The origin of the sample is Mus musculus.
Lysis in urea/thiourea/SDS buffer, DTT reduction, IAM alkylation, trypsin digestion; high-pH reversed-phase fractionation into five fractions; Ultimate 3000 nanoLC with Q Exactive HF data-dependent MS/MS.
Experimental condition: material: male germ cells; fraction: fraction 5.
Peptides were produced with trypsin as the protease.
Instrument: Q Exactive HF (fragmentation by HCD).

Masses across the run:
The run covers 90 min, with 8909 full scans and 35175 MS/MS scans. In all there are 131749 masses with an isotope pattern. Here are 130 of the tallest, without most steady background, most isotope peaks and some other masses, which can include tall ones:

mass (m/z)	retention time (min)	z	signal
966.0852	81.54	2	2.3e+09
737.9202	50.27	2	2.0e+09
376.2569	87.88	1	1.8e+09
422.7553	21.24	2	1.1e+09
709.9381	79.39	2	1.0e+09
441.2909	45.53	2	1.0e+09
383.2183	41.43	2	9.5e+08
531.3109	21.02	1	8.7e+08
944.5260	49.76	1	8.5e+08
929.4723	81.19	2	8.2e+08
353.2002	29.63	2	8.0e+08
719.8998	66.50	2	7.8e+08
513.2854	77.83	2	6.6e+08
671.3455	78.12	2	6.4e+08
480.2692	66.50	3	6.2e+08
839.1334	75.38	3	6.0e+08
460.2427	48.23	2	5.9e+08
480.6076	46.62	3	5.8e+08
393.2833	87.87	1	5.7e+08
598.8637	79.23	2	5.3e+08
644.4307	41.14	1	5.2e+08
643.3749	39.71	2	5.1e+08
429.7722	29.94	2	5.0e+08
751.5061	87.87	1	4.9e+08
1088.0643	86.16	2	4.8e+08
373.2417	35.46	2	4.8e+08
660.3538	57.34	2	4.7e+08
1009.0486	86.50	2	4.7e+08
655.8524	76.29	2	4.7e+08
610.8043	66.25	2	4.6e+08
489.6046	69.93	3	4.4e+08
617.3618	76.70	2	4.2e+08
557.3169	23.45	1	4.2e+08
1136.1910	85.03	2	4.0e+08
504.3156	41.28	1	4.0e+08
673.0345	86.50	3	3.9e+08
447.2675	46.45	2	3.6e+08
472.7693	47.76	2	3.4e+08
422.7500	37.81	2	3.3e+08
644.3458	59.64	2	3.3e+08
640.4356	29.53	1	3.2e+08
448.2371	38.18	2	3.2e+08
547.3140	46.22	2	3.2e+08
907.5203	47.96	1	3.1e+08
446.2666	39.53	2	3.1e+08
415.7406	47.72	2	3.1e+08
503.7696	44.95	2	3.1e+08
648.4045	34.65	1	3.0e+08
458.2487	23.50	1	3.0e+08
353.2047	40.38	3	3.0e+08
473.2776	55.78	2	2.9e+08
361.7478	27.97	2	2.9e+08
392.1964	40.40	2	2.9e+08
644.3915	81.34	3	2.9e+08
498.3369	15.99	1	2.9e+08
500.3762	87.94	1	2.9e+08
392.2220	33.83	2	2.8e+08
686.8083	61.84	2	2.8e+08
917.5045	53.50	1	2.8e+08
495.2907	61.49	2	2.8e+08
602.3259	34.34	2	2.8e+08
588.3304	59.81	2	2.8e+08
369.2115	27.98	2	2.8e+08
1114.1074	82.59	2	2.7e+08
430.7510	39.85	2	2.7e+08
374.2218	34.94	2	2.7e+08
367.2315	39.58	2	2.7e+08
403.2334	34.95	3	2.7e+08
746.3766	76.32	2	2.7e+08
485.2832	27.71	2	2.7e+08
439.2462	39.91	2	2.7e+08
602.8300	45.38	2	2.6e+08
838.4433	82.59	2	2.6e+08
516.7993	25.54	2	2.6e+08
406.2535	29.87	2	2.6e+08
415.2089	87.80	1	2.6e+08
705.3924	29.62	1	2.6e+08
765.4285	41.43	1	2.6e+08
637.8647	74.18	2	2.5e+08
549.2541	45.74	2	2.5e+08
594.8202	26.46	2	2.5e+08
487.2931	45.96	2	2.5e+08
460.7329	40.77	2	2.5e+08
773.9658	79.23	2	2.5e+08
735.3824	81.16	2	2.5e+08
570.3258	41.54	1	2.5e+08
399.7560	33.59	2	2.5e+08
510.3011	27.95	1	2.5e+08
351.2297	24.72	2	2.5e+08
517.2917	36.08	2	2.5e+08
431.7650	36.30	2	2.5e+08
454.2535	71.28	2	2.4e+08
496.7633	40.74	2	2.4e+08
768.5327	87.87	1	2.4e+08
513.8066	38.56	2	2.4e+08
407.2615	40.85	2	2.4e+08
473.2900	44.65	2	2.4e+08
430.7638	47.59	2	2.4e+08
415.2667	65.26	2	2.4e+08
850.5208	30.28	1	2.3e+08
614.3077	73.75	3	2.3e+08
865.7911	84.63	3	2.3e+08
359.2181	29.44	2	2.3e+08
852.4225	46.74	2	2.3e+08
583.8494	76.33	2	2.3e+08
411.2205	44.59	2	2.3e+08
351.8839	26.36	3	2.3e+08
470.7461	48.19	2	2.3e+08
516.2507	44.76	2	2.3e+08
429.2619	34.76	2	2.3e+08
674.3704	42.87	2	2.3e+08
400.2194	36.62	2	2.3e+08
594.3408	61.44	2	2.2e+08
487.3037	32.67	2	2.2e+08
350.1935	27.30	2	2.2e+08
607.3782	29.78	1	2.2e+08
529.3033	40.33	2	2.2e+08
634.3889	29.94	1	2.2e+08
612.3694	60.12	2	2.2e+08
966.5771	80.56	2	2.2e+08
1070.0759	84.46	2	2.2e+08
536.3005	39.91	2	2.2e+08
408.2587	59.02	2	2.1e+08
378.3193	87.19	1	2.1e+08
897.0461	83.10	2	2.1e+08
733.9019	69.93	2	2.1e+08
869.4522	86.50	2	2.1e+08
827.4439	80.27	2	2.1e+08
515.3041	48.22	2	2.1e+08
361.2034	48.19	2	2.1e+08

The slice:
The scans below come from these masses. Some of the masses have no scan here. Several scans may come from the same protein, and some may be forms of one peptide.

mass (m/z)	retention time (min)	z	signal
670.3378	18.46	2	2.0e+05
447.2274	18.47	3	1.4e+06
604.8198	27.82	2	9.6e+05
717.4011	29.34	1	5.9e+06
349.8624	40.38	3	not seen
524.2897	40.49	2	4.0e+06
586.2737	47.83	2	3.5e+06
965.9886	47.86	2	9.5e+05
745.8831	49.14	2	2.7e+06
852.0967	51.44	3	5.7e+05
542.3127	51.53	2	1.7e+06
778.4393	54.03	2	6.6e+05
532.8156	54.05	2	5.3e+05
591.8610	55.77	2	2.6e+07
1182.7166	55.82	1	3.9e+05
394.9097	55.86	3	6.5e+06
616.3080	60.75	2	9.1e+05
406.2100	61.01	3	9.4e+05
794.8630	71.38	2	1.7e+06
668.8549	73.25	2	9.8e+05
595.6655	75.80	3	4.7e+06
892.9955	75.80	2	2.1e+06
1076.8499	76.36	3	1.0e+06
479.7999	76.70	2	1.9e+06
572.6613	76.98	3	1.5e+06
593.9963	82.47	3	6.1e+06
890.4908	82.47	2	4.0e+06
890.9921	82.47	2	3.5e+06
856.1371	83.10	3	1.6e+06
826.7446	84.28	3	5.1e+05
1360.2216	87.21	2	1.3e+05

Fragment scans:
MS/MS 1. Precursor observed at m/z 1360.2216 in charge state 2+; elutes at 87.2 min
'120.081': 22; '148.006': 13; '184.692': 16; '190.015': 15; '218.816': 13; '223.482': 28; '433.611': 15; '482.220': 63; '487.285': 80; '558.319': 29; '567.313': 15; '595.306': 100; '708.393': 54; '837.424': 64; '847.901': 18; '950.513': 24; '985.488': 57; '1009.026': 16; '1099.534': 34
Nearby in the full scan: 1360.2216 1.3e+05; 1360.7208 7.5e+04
Match: [Gln->pyro-Glu]-QIEQLLELLTTEILNPDSQAPSGVK
Chance of being right: 90%
Could also be: none
From: Ribosomal RNA processing protein 1 homolog A (Rrp1, P56183)
Assignments: 595.306 -> b5 | 487.285 -> y5 | 837.424 -> b7 | 482.220 -> b4 | 985.488 -> y10 | 708.393 -> b6 | 1099.534 -> y11 | 558.319 -> y6 | 950.513 -> b8 | 567.313 -> a5

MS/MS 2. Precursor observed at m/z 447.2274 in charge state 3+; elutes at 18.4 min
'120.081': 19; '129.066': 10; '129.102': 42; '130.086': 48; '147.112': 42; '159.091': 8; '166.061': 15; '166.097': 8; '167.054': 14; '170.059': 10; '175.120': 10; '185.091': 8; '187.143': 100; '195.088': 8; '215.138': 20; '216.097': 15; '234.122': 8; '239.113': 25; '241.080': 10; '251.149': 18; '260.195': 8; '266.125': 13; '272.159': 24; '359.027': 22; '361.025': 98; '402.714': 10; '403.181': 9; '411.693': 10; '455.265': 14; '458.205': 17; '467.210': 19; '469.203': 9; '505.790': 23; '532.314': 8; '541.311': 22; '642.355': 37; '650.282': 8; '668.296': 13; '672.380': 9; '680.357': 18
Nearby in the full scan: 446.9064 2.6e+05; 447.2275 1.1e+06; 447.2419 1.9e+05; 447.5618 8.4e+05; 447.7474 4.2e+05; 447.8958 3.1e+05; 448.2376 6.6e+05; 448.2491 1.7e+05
Match: HTTEAQHQFLK
Chance of being right: 99%
Could also be: none
From: Ribosomal RNA processing protein 1 homolog A (Rrp1, P56183)
Assignments: 130.086 -> y1-NH3 | 147.112 -> y1 | 129.102 -> y1-H2O | 239.113 -> b2 | 467.210 -> b8²⁺ | 120.081 -> immonium F | 458.205 -> b8-H2O²⁺ | 668.296 -> b6 | 403.181 -> b7²⁺ | 469.203 -> b4 | 672.380 -> y5 | 650.282 -> b6-H2O | 260.195 -> y2

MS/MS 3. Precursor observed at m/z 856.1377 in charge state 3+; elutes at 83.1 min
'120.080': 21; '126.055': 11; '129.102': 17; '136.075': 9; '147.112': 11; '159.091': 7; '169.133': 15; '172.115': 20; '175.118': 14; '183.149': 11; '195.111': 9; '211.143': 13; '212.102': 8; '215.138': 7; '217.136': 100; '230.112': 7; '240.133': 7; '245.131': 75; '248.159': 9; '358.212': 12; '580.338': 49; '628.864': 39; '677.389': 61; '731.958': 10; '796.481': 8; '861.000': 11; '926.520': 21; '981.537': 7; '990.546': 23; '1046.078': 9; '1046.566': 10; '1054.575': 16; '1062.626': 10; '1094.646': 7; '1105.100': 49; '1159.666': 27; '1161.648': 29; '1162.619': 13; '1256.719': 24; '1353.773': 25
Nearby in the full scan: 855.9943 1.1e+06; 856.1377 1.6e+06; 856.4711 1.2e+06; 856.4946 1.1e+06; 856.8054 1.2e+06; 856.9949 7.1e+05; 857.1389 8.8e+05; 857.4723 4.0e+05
Match: MIITQQMEEIVRPLGPESLLLR
Chance of being right: 90%
Could also be: none
From: Phospholipid-transporting ATPase IF (Atp11b, Q6DFW5)
Assignments: 217.136 -> a2 | 245.131 -> b2 | 1105.100 -> y19²⁺ | 1161.648 -> y20²⁺ | 990.546 -> y17²⁺ | 926.520 -> y16²⁺ | 1054.575 -> y18²⁺ | 175.118 -> y1 | 211.143 -> int PL | 358.212 -> b3 | 861.000 -> y15²⁺ | 183.149 -> int PL-CO | 731.958 -> y13²⁺ | 796.481 -> y14²⁺ | 212.102 -> int TQ-H2O | 981.537 -> y17-H2O²⁺ | 230.112 -> int TQ | 1094.646 -> y10 | 215.138 -> int IT

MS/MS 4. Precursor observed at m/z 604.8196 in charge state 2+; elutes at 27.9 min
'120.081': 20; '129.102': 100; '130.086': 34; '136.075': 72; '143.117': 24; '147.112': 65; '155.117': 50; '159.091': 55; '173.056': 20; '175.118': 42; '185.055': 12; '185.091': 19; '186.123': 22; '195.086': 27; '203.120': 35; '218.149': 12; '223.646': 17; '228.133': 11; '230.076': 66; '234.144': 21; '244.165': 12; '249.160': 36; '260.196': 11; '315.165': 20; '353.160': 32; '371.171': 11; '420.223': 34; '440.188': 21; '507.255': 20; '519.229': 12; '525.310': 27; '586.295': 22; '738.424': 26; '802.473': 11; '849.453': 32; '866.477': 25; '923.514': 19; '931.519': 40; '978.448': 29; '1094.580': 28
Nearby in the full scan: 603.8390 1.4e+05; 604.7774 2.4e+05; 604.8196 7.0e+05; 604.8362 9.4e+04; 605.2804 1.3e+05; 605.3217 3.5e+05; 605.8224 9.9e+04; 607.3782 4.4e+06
Match: DGGIQNVGHIAK
Chance of being right: 99%
Could also be: none
From: Inosine-5'-monophosphate dehydrogenase 2 (Impdh2, P24547)
Assignments: 129.102 -> y1-H2O | 230.076 -> b3 | 147.112 -> y1 | 130.086 -> y1-NH3 | 849.453 -> y8-NH3 | 525.310 -> y5 | 738.424 -> y7 | 866.477 -> y8 | 173.056 -> b2 | 218.149 -> y2 | 228.133 -> int GGI

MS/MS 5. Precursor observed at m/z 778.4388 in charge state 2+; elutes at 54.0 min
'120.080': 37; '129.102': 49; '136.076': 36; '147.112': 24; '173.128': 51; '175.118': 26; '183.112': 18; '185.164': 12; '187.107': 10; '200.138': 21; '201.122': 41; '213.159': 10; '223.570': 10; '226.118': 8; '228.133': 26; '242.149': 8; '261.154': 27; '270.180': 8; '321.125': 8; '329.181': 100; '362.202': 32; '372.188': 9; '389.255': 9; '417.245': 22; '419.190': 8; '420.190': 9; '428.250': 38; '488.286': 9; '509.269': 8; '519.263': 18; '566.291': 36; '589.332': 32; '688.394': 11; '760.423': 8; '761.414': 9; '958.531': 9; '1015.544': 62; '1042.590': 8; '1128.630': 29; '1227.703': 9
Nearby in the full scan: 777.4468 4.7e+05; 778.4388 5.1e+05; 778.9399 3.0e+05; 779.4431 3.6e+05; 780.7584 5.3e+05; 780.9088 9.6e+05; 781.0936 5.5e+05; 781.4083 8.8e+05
Match: SLQVIGGNVVTAAQAK
Chance of being right: 99%
Could also be: none
From: Inosine-5'-monophosphate dehydrogenase 2 (Impdh2, P24547)
Assignments: 329.181 -> b3 | 1015.544 -> y11 | 173.128 -> a2 | 129.102 -> y1-H2O | 201.122 -> b2 | 428.250 -> b4 | 589.332 -> y6 | 1128.630 -> y12 | 228.133 -> int QV | 147.112 -> y1 | 417.245 -> y4 | 200.138 -> y2-H2O | 183.112 -> b2-H2O | 185.164 -> int VI-CO | 688.394 -> y7 | 213.159 -> int VI | 958.531 -> y10 | 488.286 -> y5 | 1227.703 -> y13 | 372.188 -> int TAAQ | 270.180 -> int VIG | 242.149 -> int LQ

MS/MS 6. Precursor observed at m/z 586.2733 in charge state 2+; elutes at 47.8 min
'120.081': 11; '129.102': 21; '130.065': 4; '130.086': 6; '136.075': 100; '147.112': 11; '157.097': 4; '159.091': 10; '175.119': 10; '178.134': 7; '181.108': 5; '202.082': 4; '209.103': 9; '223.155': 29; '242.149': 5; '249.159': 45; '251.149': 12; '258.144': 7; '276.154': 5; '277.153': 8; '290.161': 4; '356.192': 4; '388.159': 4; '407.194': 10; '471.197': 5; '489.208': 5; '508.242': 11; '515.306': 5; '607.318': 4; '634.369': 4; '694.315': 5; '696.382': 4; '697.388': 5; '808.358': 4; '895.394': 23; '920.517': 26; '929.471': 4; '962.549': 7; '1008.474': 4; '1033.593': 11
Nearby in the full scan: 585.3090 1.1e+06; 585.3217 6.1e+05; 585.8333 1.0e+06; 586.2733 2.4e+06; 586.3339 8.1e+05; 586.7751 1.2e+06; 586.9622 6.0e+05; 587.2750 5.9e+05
Match: YLSNWTMEK
Chance of being right: 99%
Could also be: none
From: Apoptosis-inducing factor 1, mitochondrial (Aifm1, Q9Z0X1)
Assignments: 136.075 -> immonium Y | 249.159 -> a2 | 895.394 -> y7 | 129.102 -> y1-H2O | 147.112 -> y1 | 508.242 -> y4 | 407.194 -> y3 | 159.091 -> immonium W | 277.153 -> b2 | 258.144 -> y2-H2O | 130.086 -> y1-NH3 | 276.154 -> y2 | 694.315 -> y5 | 489.208 -> int SNWT | 202.082 -> int SN | 1008.474 -> y8 | 808.358 -> y6 | 388.159 -> int SNW

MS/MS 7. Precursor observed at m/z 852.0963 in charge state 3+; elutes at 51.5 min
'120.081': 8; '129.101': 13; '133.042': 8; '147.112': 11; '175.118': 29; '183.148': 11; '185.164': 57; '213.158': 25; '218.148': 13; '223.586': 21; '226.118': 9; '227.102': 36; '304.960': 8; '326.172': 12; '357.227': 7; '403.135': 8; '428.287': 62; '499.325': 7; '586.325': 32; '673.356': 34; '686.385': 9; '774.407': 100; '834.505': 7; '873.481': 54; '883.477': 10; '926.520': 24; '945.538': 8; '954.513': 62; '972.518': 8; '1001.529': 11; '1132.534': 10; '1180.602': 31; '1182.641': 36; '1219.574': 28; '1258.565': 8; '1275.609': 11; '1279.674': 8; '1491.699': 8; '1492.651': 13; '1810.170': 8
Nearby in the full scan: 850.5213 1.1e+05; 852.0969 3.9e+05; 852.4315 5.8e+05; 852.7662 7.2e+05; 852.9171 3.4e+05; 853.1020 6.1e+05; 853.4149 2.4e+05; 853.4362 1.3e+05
Match: LSRPGMALGAPEVC[Carbamidomethyl]NQVTSPQSVR
Chance of being right: 90%
Could also be: none
From: R3H domain-containing protein 2 (R3hdm2, Q80TM6)
Assignments: 774.407 -> y7 | 954.513 -> b10 | 873.481 -> y8 | 227.102 -> int PE | 673.356 -> y6 | 586.325 -> y5 | 1180.602 -> b12 | 175.118 -> y1 | 926.520 -> a10 | 326.172 -> int PEV | 1275.609 -> y11 | 1001.529 -> y9 | 1132.534 -> b22-NH3²⁺ | 883.477 -> b9 | 226.118 -> int PQ | 1258.565 -> y11-NH3 | 1279.674 -> b13 | 133.042 -> immonium C(cam) | 403.135 -> int C[Carbamidomethyl]NQ | 357.227 -> b3

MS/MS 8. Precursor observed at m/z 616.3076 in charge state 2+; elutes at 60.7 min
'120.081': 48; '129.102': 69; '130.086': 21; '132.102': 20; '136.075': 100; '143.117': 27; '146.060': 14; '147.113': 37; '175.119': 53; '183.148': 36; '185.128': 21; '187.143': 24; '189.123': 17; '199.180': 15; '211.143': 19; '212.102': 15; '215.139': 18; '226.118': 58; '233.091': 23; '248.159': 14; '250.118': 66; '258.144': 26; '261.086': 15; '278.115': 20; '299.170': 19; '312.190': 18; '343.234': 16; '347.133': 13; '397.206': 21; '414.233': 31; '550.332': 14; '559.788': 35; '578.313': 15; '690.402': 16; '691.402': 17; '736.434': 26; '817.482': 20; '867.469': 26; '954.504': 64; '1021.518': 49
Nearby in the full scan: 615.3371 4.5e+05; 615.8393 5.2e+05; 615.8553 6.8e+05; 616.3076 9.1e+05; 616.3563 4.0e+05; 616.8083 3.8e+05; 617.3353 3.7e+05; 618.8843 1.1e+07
Match: NYSMSVYLVR
Chance of being right: 99%
Could also be: none
From: E3 SUMO-protein ligase PIAS2 (Pias2, Q8C5D8)
Assignments: 136.075 -> immonium Y | 250.118 -> a2 | 954.504 -> y8 | 175.119 -> y1 | 867.469 -> y7 | 736.434 -> y6 | 278.115 -> b2 | 261.086 -> b2-NH3 | 550.332 -> y4 | 347.133 -> b3-H2O

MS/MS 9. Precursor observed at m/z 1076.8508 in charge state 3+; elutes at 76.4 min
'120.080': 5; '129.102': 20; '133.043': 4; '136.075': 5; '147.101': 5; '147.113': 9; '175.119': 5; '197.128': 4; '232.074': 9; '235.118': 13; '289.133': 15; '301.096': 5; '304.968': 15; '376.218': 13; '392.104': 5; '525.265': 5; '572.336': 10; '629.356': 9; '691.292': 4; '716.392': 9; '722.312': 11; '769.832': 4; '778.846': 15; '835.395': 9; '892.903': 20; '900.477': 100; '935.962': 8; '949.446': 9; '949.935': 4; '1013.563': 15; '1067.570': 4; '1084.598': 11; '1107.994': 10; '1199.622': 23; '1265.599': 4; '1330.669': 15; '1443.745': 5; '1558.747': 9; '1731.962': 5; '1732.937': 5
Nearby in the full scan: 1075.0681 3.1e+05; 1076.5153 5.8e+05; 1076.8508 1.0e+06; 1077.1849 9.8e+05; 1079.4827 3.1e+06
Match: AC[Carbamidomethyl]C[Carbamidomethyl]KPGSHSQQTTLLDLMDALPSSGPVTQK at M+1
Chance of being right: 99%
Could also be: none
From: Epsin-2 (Epn2, Q8CHU3)
Assignments: 900.477 -> y9 | 1199.622 -> y12 | 892.903 -> b16²⁺ | 129.102 -> y1-H2O | 1013.563 -> y10 | 1330.669 -> y13 | 289.133 -> int C[Carbamidomethyl]K | 778.846 -> b14²⁺ | 376.218 -> y3 | 722.312 -> b13²⁺ | 1084.598 -> y11 | 1107.994 -> b20²⁺ | 572.336 -> y5 | 949.446 -> b17²⁺ | 716.392 -> y7 | 629.356 -> y6 | 147.113 -> y1 | 835.395 -> b15²⁺ | 232.074 -> b2 | 525.265 -> int PSSGPV | 392.104 -> b3 | 1443.745 -> y14 | 133.043 -> immonium C(cam) | 1067.570 -> y11-NH3 | 197.128 -> int PV

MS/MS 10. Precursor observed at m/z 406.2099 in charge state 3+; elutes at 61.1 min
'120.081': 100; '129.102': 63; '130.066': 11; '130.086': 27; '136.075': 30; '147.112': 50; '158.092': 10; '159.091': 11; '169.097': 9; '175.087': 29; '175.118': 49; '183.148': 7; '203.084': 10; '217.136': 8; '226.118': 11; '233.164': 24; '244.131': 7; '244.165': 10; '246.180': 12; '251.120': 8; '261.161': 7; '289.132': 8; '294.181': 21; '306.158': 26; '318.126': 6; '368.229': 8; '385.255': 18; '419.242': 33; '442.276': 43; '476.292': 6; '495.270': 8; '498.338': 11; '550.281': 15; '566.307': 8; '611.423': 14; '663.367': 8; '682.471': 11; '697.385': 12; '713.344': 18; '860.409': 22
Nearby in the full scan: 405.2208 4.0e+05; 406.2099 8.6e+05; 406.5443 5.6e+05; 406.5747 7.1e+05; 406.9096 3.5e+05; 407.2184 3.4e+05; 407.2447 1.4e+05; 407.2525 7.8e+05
Match: LDKFYMLMR
Chance of being right: 99%
Could also be: none
From: Ribosomal RNA processing protein 1 homolog A (Rrp1, P56183)
Assignments: 120.081 -> immonium F | 175.118 -> y1 | 419.242 -> y3 | 136.075 -> immonium Y | 306.158 -> y2 | 860.409 -> y6 | 713.344 -> y5 | 550.281 -> y4 | 158.092 -> y1-NH3 | 289.132 -> y2-NH3 | 244.131 -> b4-NH3²⁺

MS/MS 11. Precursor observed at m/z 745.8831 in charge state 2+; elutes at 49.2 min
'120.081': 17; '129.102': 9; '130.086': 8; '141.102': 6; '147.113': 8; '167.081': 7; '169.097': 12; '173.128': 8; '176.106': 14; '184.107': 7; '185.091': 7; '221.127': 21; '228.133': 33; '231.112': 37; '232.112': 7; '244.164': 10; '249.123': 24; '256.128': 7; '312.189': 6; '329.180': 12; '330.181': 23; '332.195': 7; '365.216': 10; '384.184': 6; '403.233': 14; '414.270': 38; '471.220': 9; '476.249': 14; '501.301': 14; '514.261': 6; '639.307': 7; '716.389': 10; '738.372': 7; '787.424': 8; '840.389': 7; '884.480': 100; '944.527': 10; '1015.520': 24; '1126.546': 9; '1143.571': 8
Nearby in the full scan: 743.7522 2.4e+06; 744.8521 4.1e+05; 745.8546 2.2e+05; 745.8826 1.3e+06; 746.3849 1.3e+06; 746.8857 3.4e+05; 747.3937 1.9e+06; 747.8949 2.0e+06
Match: FTVQMPASQSPAVK
Chance of being right: 99%
Could also be: none
From: Transcription initiation factor TFIID subunit 9 (Taf9, Q8VI33)
Assignments: 884.480 -> y9 | 414.270 -> y4 | 231.112 -> b2-H2O | 228.133 -> int VQ | 1015.520 -> y10 | 249.123 -> b2 | 330.181 -> b3-H2O | 221.127 -> a2 | 120.081 -> immonium F | 501.301 -> y5 | 476.249 -> b4 | 169.097 -> int PA | 329.180 -> int TVQ | 716.389 -> y7 | 129.102 -> y1-H2O | 1126.546 -> y11-NH3 | 471.220 -> int PASQS | 787.424 -> y8 | 147.113 -> y1 | 1143.571 -> y11 | 130.086 -> y1-NH3 | 185.091 -> int SP | 167.081 -> int SP-H2O | 256.128 -> int PAS | 141.102 -> int PA-CO | 384.184 -> int PASQ

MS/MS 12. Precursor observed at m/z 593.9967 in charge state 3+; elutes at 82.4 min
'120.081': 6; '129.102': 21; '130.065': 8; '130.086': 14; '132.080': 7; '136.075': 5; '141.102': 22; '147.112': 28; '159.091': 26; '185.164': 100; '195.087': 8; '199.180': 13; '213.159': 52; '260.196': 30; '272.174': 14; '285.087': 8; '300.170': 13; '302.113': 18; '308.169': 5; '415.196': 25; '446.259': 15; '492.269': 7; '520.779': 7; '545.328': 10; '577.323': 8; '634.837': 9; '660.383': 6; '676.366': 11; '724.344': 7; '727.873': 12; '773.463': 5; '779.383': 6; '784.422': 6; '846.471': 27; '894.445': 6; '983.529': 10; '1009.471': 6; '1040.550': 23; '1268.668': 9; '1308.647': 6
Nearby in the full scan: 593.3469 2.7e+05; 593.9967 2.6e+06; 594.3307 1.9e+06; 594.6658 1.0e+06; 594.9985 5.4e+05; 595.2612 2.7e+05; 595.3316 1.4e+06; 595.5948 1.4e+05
Match: VLLWDIGHGLMVGELK
Chance of being right: 99%
Could also be: none
From: Transcription initiation factor TFIID subunit 5 (Taf5, Q8C092)
Assignments: 185.164 -> a2 | 213.159 -> b2 | 260.196 -> y2 | 147.112 -> y1 | 846.471 -> y8 | 159.091 -> immonium W | 415.196 -> int LWD | 1040.550 -> y10 | 129.102 -> y1-H2O | 302.113 -> int WD | 446.259 -> y4 | 130.086 -> y1-NH3 | 272.174 -> int LW-CO | 300.170 -> int LW | 727.873 -> y13²⁺ | 676.366 -> y6 | 983.529 -> y9 | 545.328 -> y5 | 1268.668 -> y12 | 634.837 -> y12²⁺ | 577.323 -> y11²⁺ | 195.087 -> int GH | 520.779 -> y10²⁺ | 492.269 -> y9²⁺ | 784.422 -> y14²⁺ | 308.169 -> int IGH

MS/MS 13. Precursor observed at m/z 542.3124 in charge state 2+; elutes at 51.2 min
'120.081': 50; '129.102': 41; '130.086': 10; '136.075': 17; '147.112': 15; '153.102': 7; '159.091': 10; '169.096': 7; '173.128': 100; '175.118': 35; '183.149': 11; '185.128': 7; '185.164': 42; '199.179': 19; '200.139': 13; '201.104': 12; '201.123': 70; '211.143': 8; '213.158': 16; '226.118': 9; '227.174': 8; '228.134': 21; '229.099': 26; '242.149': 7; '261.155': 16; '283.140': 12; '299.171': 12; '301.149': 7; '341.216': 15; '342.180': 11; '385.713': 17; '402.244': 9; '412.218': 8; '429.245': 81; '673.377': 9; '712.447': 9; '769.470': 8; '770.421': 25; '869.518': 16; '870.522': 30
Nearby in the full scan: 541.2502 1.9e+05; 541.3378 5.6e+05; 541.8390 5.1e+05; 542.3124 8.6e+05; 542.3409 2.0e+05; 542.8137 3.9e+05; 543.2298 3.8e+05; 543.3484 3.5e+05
Match: TVIPMIPANK
Chance of being right: 99%
Could also be: none
From: Zinc finger and SCAN domain-containing protein 21 (Zscan21, Q07231)
Assignments: 173.128 -> a2 | 429.245 -> y4 | 201.123 -> b2 | 185.164 -> int VI-CO | 129.102 -> y1-H2O | 229.099 -> int PM | 770.421 -> y7 | 385.713 -> y7²⁺ | 261.155 -> y2 | 213.158 -> int VI | 147.112 -> y1 | 201.104 -> int PM-CO | 283.140 -> int PAN | 183.149 -> int IP-CO | 130.086 -> y1-NH3 | 412.218 -> y4-NH3 | 211.143 -> int IP | 169.096 -> int PA

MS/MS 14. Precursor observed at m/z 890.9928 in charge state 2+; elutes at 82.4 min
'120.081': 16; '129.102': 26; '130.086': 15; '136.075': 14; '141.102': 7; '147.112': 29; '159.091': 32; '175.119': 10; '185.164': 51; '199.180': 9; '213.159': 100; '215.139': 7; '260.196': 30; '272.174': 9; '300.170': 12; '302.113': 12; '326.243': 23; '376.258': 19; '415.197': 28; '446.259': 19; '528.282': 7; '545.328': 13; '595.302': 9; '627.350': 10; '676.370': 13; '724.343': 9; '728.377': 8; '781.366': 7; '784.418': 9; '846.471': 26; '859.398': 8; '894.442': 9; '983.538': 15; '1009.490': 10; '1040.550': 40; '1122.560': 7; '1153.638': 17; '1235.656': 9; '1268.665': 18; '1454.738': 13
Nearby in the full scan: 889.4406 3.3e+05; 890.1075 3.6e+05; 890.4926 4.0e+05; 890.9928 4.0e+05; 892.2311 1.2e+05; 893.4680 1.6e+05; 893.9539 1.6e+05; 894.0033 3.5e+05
Match: VLLWDIGHGLMVGELK at M+1
Chance of being right: 99%
Could also be: none
From: Transcription initiation factor TFIID subunit 5 (Taf5, Q8C092)
Assignments: 213.159 -> b2 | 185.164 -> a2 | 1040.550 -> y10 | 159.091 -> immonium W | 260.196 -> y2 | 147.112 -> y1 | 415.197 -> int LWD | 129.102 -> y1-H2O | 846.471 -> y8 | 326.243 -> b3 | 446.259 -> y4 | 1268.665 -> y12 | 1153.638 -> y11 | 983.538 -> y9 | 130.086 -> y1-NH3 | 545.328 -> y5 | 676.370 -> y6 | 1454.738 -> y13 | 302.113 -> int WD | 300.170 -> int LW | 627.350 -> b5 | 1235.656 -> b11 | 784.418 -> y14²⁺ | 272.174 -> int LW-CO | 528.282 -> int LLWD

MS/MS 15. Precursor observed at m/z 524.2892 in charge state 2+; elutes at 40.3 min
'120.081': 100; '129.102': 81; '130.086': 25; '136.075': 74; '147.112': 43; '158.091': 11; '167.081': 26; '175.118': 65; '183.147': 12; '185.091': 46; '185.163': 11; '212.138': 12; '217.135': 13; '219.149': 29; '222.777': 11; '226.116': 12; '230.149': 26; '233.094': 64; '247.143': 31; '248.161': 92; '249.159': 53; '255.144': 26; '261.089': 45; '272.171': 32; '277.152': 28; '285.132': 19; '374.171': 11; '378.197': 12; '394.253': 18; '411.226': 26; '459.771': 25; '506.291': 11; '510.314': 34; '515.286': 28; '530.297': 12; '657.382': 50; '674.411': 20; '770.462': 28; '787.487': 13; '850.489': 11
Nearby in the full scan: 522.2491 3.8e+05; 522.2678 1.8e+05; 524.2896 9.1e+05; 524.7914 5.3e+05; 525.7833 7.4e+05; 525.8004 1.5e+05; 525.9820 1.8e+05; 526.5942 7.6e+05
Match: EMLFVRPR
Chance of being right: 99%
Could also be: none
From: Protein Jade-3 (Jade3, Q6IE82)
Assignments: 120.081 -> immonium F | 175.118 -> y1 | 233.094 -> a2 | 657.382 -> y5-NH3 | 261.089 -> b2 | 510.314 -> y4-NH3 | 272.171 -> y2 | 247.143 -> int FV | 219.149 -> int FV-CO | 515.286 -> p-H2O²⁺ | 770.462 -> y6-NH3 | 255.144 -> y2-NH3 | 459.771 -> y7²⁺ | 674.411 -> y5 | 394.253 -> y6²⁺ | 787.487 -> y6 | 374.171 -> b3 | 158.091 -> y1-NH3

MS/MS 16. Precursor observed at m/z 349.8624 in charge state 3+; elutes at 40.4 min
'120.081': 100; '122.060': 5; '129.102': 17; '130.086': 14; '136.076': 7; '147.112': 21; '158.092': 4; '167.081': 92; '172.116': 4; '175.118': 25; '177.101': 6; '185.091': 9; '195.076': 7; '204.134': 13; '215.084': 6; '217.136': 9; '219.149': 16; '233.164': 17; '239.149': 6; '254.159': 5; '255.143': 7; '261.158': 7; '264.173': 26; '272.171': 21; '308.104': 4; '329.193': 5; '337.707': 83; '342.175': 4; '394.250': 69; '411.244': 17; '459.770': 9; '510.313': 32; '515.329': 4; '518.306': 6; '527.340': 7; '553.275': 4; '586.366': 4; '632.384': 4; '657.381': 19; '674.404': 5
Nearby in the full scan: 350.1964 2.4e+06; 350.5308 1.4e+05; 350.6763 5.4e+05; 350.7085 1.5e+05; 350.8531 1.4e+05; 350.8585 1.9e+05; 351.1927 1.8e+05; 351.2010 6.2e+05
The same neutral mass as scan 15, in a different charge state and at about the same time. Shared peaks include that scan's y1, y2, y5, y6²⁺ and y7²⁺.
Match: EMLFVRPR
Chance of being right: 99%
Could also be: none
From: Protein Jade-3 (Jade3, Q6IE82)
Assignments: 120.081 -> immonium F | 337.707 -> y5²⁺ | 394.250 -> y6²⁺ | 510.313 -> y4-NH3 | 264.173 -> y4²⁺ | 175.118 -> y1 | 272.171 -> y2 | 657.381 -> y5-NH3 | 411.244 -> y3-NH3 | 233.164 -> int LF-CO | 459.770 -> y7²⁺ | 255.143 -> y2-NH3 | 527.340 -> y4 | 261.158 -> int LF | 674.404 -> y5 | 254.159 -> y2-H2O | 329.193 -> y5-NH3²⁺ | 158.092 -> y1-NH3

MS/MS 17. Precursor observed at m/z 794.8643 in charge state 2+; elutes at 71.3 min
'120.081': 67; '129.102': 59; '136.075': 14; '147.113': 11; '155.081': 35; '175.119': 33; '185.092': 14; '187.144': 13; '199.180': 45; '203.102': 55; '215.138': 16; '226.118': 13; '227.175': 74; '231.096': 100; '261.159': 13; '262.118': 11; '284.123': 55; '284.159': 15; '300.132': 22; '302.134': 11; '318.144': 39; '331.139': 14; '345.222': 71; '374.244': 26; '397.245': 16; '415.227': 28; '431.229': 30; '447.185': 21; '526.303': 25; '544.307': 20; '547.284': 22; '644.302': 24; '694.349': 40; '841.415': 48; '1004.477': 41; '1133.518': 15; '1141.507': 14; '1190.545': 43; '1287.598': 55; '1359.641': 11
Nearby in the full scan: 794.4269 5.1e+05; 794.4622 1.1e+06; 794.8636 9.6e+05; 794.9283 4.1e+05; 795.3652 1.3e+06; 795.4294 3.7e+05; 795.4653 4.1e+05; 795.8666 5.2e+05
Match: TEAPGEYFFSDGIR
Chance of being right: 99%
Could also be: none
From: Inosine-5'-monophosphate dehydrogenase 2 (Impdh2, P24547)
Assignments: 231.096 -> b2 | 345.222 -> y3 | 120.081 -> immonium F | 284.123 -> b3-H2O | 203.102 -> a2 | 1287.598 -> y11 | 841.415 -> y7 | 1190.545 -> y10 | 1004.477 -> y8 | 694.349 -> y6 | 155.081 -> int PG | 175.119 -> y1 | 644.302 -> y11²⁺ | 547.284 -> y5 | 447.185 -> int PGEY | 1133.518 -> y9 | 136.075 -> immonium Y | 226.118 -> int APG | 302.134 -> b3

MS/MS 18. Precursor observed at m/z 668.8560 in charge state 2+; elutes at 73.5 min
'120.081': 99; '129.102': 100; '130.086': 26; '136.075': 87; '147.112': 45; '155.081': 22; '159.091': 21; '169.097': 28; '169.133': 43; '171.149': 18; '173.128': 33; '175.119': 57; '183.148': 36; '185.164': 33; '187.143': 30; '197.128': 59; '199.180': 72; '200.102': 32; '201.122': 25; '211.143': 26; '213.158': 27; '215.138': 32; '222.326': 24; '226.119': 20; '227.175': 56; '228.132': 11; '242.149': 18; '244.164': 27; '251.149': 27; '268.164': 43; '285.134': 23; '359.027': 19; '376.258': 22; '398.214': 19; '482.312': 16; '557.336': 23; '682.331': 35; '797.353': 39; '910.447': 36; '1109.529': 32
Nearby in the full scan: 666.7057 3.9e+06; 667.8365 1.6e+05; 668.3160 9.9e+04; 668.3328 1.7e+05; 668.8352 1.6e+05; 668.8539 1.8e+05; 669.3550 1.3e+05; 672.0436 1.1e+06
Match: LLAQIDASMFAR at M+1
Chance of being right: 90%
Could also be: none
From: Run domain Beclin-1-interacting and cysteine-rich domain-containing protein (Rubcn, Q80U62)
Assignments: 120.081 -> immonium F | 199.180 -> a2 | 175.119 -> y1 | 227.175 -> b2 | 797.353 -> y7 | 910.447 -> y8 | 682.331 -> y6 | 1109.529 -> y10

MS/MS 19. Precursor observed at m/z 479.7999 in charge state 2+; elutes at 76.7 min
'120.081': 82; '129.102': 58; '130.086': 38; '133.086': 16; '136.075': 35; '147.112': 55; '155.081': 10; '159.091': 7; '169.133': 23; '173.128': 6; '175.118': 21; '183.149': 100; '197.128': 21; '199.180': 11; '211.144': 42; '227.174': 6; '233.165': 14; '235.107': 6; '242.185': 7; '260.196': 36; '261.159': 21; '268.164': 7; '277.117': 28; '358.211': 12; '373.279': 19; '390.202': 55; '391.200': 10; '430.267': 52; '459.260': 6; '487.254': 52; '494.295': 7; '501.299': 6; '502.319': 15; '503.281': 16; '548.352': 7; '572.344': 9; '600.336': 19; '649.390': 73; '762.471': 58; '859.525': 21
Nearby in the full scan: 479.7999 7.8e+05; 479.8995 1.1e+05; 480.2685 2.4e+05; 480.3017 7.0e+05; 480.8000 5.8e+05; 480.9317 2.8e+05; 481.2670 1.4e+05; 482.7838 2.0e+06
Match: VPLFEILK
Chance of being right: 99%
Could also be: none
From: Probable helicase senataxin (Setx, A2AKX3)
Assignments: 183.149 -> int PL-CO | 120.081 -> immonium F | 649.390 -> y5 | 129.102 -> y1-H2O | 762.471 -> y6 | 390.202 -> int LFE | 147.112 -> y1 | 487.254 -> int PLFE | 430.267 -> y7²⁺ | 211.144 -> int PL | 130.086 -> y1-NH3 | 260.196 -> y2 | 277.117 -> int FE | 169.133 -> a2 | 859.525 -> y7 | 261.159 -> int LF | 197.128 -> b2 | 600.336 -> int PLFEI | 373.279 -> y3 | 503.281 -> int LFEI | 502.319 -> y4 | 233.165 -> int LF-CO | 358.211 -> int PLF | 199.180 -> int IL-CO | 242.185 -> y2-H2O | 227.174 -> int IL

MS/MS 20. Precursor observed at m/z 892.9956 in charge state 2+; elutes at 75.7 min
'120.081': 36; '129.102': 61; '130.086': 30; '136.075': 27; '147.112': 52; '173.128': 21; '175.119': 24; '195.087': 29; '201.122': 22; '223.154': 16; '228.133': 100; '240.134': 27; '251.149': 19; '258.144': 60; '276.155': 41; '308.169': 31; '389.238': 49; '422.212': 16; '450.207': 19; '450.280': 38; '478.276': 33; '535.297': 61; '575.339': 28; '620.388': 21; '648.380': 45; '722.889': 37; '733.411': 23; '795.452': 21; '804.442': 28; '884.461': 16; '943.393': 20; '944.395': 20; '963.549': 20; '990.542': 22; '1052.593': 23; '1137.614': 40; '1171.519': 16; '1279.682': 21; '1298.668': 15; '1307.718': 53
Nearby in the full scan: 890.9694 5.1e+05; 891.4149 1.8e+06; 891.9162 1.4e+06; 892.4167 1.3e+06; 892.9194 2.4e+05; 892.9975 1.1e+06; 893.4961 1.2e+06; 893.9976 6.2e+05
Match: INIHGIFSVASASVIEK
Chance of being right: 99%
Could also be: none
From: Heat shock 70 kDa protein 4L (Hspa4l, P48722)
Assignments: 228.133 -> b2 | 535.297 -> b5 | 129.102 -> y1-H2O | 258.144 -> y2-H2O | 1307.718 -> y13 | 147.112 -> y1 | 389.238 -> y3 | 648.380 -> b6 | 276.155 -> y2 | 1137.614 -> y11 | 450.280 -> a4 | 722.889 -> y14²⁺ | 120.081 -> immonium F | 478.276 -> b4 | 308.169 -> int IHG | 130.086 -> y1-NH3 | 195.087 -> int HG | 575.339 -> y5 | 804.442 -> y8 | 1052.593 -> b10 | 733.411 -> y7 | 990.542 -> y10 | 1279.682 -> b13-H2O | 620.388 -> a6 | 795.452 -> b7 | 963.549 -> b9-H2O | 251.149 -> int IH | 223.154 -> int IH-CO | 422.212 -> int NIHG

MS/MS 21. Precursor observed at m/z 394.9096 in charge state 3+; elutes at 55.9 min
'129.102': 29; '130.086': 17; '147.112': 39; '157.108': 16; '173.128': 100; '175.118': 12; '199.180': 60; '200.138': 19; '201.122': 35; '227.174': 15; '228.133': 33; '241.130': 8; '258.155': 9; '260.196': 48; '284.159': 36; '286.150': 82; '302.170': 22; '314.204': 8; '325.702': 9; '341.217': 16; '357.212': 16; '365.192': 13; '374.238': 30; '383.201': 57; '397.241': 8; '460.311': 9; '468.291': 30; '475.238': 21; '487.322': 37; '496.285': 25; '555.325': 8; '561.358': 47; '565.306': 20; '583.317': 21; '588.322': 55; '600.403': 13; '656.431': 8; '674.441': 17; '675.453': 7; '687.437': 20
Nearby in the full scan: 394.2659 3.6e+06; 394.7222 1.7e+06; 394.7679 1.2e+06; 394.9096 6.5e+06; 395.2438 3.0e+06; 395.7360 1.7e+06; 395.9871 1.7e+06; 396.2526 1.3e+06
Match: REPLSLINLK
Chance of being right: 99%
Could also be: none
From: Serine/threonine-protein phosphatase PGAM5, mitochondrial (Pgam5, Q8BX10)
Assignments: 173.128 -> int LS-CO | 286.150 -> b2 | 199.180 -> int LI-CO | 383.201 -> b3 | 260.196 -> y2 | 147.112 -> y1 | 487.322 -> y4 | 201.122 -> int LS | 228.133 -> int IN | 374.238 -> y3 | 468.291 -> a4 | 129.102 -> y1-H2O | 496.285 -> b4 | 583.317 -> b5 | 565.306 -> b5-H2O | 687.437 -> y6 | 200.138 -> int IN-CO | 130.086 -> y1-NH3 | 341.217 -> int LIN | 357.212 -> y3-NH3 | 227.174 -> int LI | 600.403 -> y5 | 365.192 -> b3-H2O | 258.155 -> a2 | 314.204 -> int LSL | 555.325 -> a5

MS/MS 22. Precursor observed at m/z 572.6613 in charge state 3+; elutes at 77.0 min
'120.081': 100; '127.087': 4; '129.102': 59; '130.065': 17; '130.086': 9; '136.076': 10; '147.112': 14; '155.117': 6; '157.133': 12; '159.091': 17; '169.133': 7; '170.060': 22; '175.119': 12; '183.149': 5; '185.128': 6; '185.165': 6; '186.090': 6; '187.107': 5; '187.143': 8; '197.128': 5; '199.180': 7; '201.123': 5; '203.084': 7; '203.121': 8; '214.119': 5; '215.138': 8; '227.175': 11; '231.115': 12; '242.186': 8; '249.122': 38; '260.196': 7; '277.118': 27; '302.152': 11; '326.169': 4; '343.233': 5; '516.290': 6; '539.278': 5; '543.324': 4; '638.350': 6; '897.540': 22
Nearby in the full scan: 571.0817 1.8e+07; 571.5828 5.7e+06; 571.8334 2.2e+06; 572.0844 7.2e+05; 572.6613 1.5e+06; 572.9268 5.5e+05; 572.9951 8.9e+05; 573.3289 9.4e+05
Match: FEVMALKPDLVNVIK
Chance of being right: 90%
Could also be: none
From: DNA polymerase alpha catalytic subunit (Pola1, P33609)
Assignments: 120.081 -> immonium F | 129.102 -> y1-H2O | 249.122 -> a2 | 277.118 -> b2 | 897.540 -> y8 | 147.112 -> y1 | 157.133 -> int AL-CO | 231.115 -> int VM | 302.152 -> int VMA | 130.086 -> y1-NH3 | 242.186 -> y2-H2O | 203.121 -> int VM-CO | 203.084 -> int MA | 260.196 -> y2 | 185.128 -> int AL | 638.350 -> int PDLVNV | 539.278 -> int PDLVN | 343.233 -> y6²⁺ | 214.119 -> int VN | 326.169 -> int PDL

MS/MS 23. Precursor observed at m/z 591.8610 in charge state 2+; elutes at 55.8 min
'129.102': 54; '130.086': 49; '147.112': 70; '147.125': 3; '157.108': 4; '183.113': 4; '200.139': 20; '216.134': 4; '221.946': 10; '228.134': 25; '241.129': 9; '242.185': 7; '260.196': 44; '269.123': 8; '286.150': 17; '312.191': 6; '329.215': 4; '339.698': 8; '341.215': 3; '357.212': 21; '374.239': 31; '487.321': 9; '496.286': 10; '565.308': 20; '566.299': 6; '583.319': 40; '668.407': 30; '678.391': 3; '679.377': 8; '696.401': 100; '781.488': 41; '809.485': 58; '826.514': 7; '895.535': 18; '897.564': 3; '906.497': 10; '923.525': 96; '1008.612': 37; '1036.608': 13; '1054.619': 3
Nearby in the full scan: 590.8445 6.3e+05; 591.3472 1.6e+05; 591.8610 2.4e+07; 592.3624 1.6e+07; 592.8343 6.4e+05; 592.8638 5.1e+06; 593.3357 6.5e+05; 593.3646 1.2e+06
Same neutral mass as scan 21, at another charge and at about the same time. Shared peaks include that scan's b2, b4, b5, y1, y2, y3 and y4.
Match: REPLSLINLK
Chance of being right: 99%
Could also be: none
From: Serine/threonine-protein phosphatase PGAM5, mitochondrial (Pgam5, Q8BX10)
Assignments: 696.401 -> b6 | 923.525 -> b8 | 147.112 -> y1 | 809.485 -> b7 | 129.102 -> y1-H2O | 130.086 -> y1-NH3 | 260.196 -> y2 | 781.488 -> a7 | 583.319 -> b5 | 1008.612 -> y9-H2O | 374.239 -> y3 | 668.407 -> a6 | 228.134 -> int IN | 357.212 -> y3-NH3 | 200.139 -> int IN-CO | 565.308 -> b5-H2O | 895.535 -> a8 | 286.150 -> b2 | 1036.608 -> b9 | 906.497 -> b8-NH3 | 496.286 -> b4 | 487.321 -> y4 | 339.698 -> b6-H2O²⁺ | 269.123 -> b2-NH3 | 679.377 -> b6-NH3 | 242.185 -> y2-H2O | 678.391 -> b6-H2O | 341.215 -> int LIN

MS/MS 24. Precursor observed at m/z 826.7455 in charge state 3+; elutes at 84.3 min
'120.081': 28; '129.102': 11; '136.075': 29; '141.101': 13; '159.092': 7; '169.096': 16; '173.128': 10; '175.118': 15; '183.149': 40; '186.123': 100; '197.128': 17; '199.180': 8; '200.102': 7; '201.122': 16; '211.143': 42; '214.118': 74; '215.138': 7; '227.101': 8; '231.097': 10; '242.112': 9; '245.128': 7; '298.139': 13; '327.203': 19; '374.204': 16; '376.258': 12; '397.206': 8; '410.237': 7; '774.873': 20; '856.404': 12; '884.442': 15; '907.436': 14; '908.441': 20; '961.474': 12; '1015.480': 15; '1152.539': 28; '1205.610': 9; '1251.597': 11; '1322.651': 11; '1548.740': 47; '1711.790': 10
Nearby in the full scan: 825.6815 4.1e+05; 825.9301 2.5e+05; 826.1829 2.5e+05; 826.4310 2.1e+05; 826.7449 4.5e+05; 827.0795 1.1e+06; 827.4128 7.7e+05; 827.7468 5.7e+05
Match: NVITEPIYPEAVHMFAVNMFR
Chance of being right: 99%
Could also be: none
From: Serine/threonine-protein phosphatase 2A 56 kDa regulatory subunit gamma isoform (Ppp2r5c, Q60996)
Assignments: 186.123 -> a2 | 214.118 -> b2 | 1548.740 -> y13 | 211.143 -> int PI | 183.149 -> int PI-CO | 136.075 -> immonium Y | 1152.539 -> y9 | 120.081 -> immonium F | 774.873 -> y13²⁺ | 327.203 -> b3 | 197.128 -> int IT-H2O | 374.204 -> int PIY | 175.118 -> y1 | 1015.480 -> y8 | 884.442 -> y7 | 298.139 -> int PEA | 856.404 -> y14²⁺ | 961.474 -> y16²⁺ | 1251.597 -> y10 | 1322.651 -> y11 | 1711.790 -> y14 | 231.097 -> int TE | 397.206 -> int PEAV | 227.101 -> int EP | 410.237 -> b4-H2O | 215.138 -> int IT

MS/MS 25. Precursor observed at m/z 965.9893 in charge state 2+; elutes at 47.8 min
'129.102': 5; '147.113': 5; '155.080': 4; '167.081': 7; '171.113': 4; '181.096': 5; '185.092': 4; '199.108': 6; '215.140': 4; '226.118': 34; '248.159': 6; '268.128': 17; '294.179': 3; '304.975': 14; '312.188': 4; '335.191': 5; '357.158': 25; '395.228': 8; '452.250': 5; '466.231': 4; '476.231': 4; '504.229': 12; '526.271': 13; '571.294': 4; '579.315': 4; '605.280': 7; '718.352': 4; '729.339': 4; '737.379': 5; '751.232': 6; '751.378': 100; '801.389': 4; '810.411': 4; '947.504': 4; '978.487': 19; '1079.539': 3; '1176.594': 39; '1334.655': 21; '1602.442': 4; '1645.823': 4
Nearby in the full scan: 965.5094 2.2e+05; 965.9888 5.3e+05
Match: PSTPTLGTPTPQTMSVSTK
Chance of being right: 99%
Could also be: none
From: Transcription initiation factor TFIID subunit 9 (Taf9, Q8VI33)
Assignments: 1176.594 -> y11 | 1334.655 -> y13 | 978.487 -> y9 | 268.128 -> b3-H2O | 167.081 -> b2-H2O | 248.159 -> y2 | 147.113 -> y1 | 129.102 -> y1-H2O | 737.379 -> b8-H2O | 335.191 -> y3 | 579.315 -> b6-H2O | 466.231 -> b5-H2O | 1645.823 -> y16 | 185.092 -> b2 | 312.188 -> int PTL | 294.179 -> int PTL-H2O | 1079.539 -> y10

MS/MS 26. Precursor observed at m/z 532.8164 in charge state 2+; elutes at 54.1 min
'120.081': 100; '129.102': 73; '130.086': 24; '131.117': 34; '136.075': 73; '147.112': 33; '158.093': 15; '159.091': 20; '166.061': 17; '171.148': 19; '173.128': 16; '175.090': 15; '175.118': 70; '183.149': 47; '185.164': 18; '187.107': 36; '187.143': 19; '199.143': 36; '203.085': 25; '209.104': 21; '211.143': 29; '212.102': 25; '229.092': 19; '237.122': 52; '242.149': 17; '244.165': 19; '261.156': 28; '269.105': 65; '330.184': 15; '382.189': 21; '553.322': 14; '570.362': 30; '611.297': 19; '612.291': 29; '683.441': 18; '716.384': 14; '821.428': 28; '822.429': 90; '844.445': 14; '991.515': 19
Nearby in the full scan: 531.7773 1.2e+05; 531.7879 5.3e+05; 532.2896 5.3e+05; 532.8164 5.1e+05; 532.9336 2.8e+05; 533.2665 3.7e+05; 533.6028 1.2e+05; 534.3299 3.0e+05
Match: MHILPLVGGK
Chance of being right: 99%
Could also be: none
From: PH domain leucine-rich repeat-containing protein phosphatase 2 (Phlpp2, Q8BXA7)
Assignments: 129.102 -> y1-H2O | 269.105 -> b2 | 187.107 -> y2-NH3 | 147.112 -> y1 | 570.362 -> y6 | 261.156 -> y3 | 130.086 -> y1-NH3 | 382.189 -> b3 | 683.441 -> y7

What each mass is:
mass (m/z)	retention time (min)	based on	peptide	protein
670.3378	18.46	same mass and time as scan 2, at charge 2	HTTEAQHQFLK	Rrp1
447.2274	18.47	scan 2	HTTEAQHQFLK	Rrp1
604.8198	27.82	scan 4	DGGIQNVGHIAK	Impdh2
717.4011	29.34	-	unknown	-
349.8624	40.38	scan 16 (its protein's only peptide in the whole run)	EMLFVRPR	Jade3 (rests on one peptide)
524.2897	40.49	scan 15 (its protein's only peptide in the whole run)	EMLFVRPR	Jade3 (rests on one peptide)
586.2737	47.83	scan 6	YLSNWTMEK	Aifm1
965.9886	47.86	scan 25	PSTPTLGTPTPQTMSVSTK	Taf9
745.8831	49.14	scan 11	FTVQMPASQSPAVK	Taf9
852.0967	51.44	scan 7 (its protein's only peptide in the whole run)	LSRPGMALGAPEVC[Carbamidomethyl]NQVTSPQSVR	R3hdm2 (rests on one peptide)
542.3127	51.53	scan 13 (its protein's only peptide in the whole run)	TVIPMIPANK	Zscan21 (rests on one peptide)
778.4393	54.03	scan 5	SLQVIGGNVVTAAQAK	Impdh2
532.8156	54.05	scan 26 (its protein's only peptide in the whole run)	MHILPLVGGK	Phlpp2 (rests on one peptide)
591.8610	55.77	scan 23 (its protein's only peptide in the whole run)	REPLSLINLK	Pgam5 (rests on one peptide)
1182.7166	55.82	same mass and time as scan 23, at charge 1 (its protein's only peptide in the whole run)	REPLSLINLK	Pgam5 (rests on one peptide)
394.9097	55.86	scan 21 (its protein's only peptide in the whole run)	REPLSLINLK	Pgam5 (rests on one peptide)
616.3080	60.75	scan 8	NYSMSVYLVR	Pias2
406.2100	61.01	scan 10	LDKFYMLMR	Rrp1
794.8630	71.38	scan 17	TEAPGEYFFSDGIR	Impdh2
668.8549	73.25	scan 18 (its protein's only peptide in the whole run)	LLAQIDASMFAR at M+1	Rubcn (rests on one peptide)
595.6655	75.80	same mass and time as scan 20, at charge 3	INIHGIFSVASASVIEK	Hspa4l
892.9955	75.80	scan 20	INIHGIFSVASASVIEK	Hspa4l
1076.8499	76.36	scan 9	AC[Carbamidomethyl]C[Carbamidomethyl]KPGSHSQQTTLLDLMDALPSSGPVTQK at M+1	Epn2
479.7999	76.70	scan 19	VPLFEILK	Setx
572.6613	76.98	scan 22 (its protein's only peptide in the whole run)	FEVMALKPDLVNVIK	Pola1 (rests on one peptide)
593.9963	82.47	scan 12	VLLWDIGHGLMVGELK	Taf5
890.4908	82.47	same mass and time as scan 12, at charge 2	VLLWDIGHGLMVGELK	Taf5
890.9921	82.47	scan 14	VLLWDIGHGLMVGELK at M+1	Taf5
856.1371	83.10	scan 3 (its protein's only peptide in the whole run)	MIITQQMEEIVRPLGPESLLLR	Atp11b (rests on one peptide)
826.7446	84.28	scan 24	NVITEPIYPEAVHMFAVNMFR	Ppp2r5c
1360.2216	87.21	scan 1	[Gln->pyro-Glu]-QIEQLLELLTTEILNPDSQAPSGVK	Rrp1

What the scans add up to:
- Scans 1, 2 and 10: 3 peptides of Ribosomal RNA processing protein 1 homolog A (Rrp1, P56183). These scans cover residues 87-97, 115-123 and 142-166 of its 494 residues.
- Scans 4, 5 and 17: 3 peptides of Inosine-5'-monophosphate dehydrogenase 2 (Impdh2, P24547). These scans cover residues 296-311, 364-375 and 394-407 of its 514 residues.
- Scans 11 and 25: 2 peptides of Transcription initiation factor TFIID subunit 9 (Taf9, Q8VI33). These scans cover residues 157-175 and 187-200 of its 264 residues.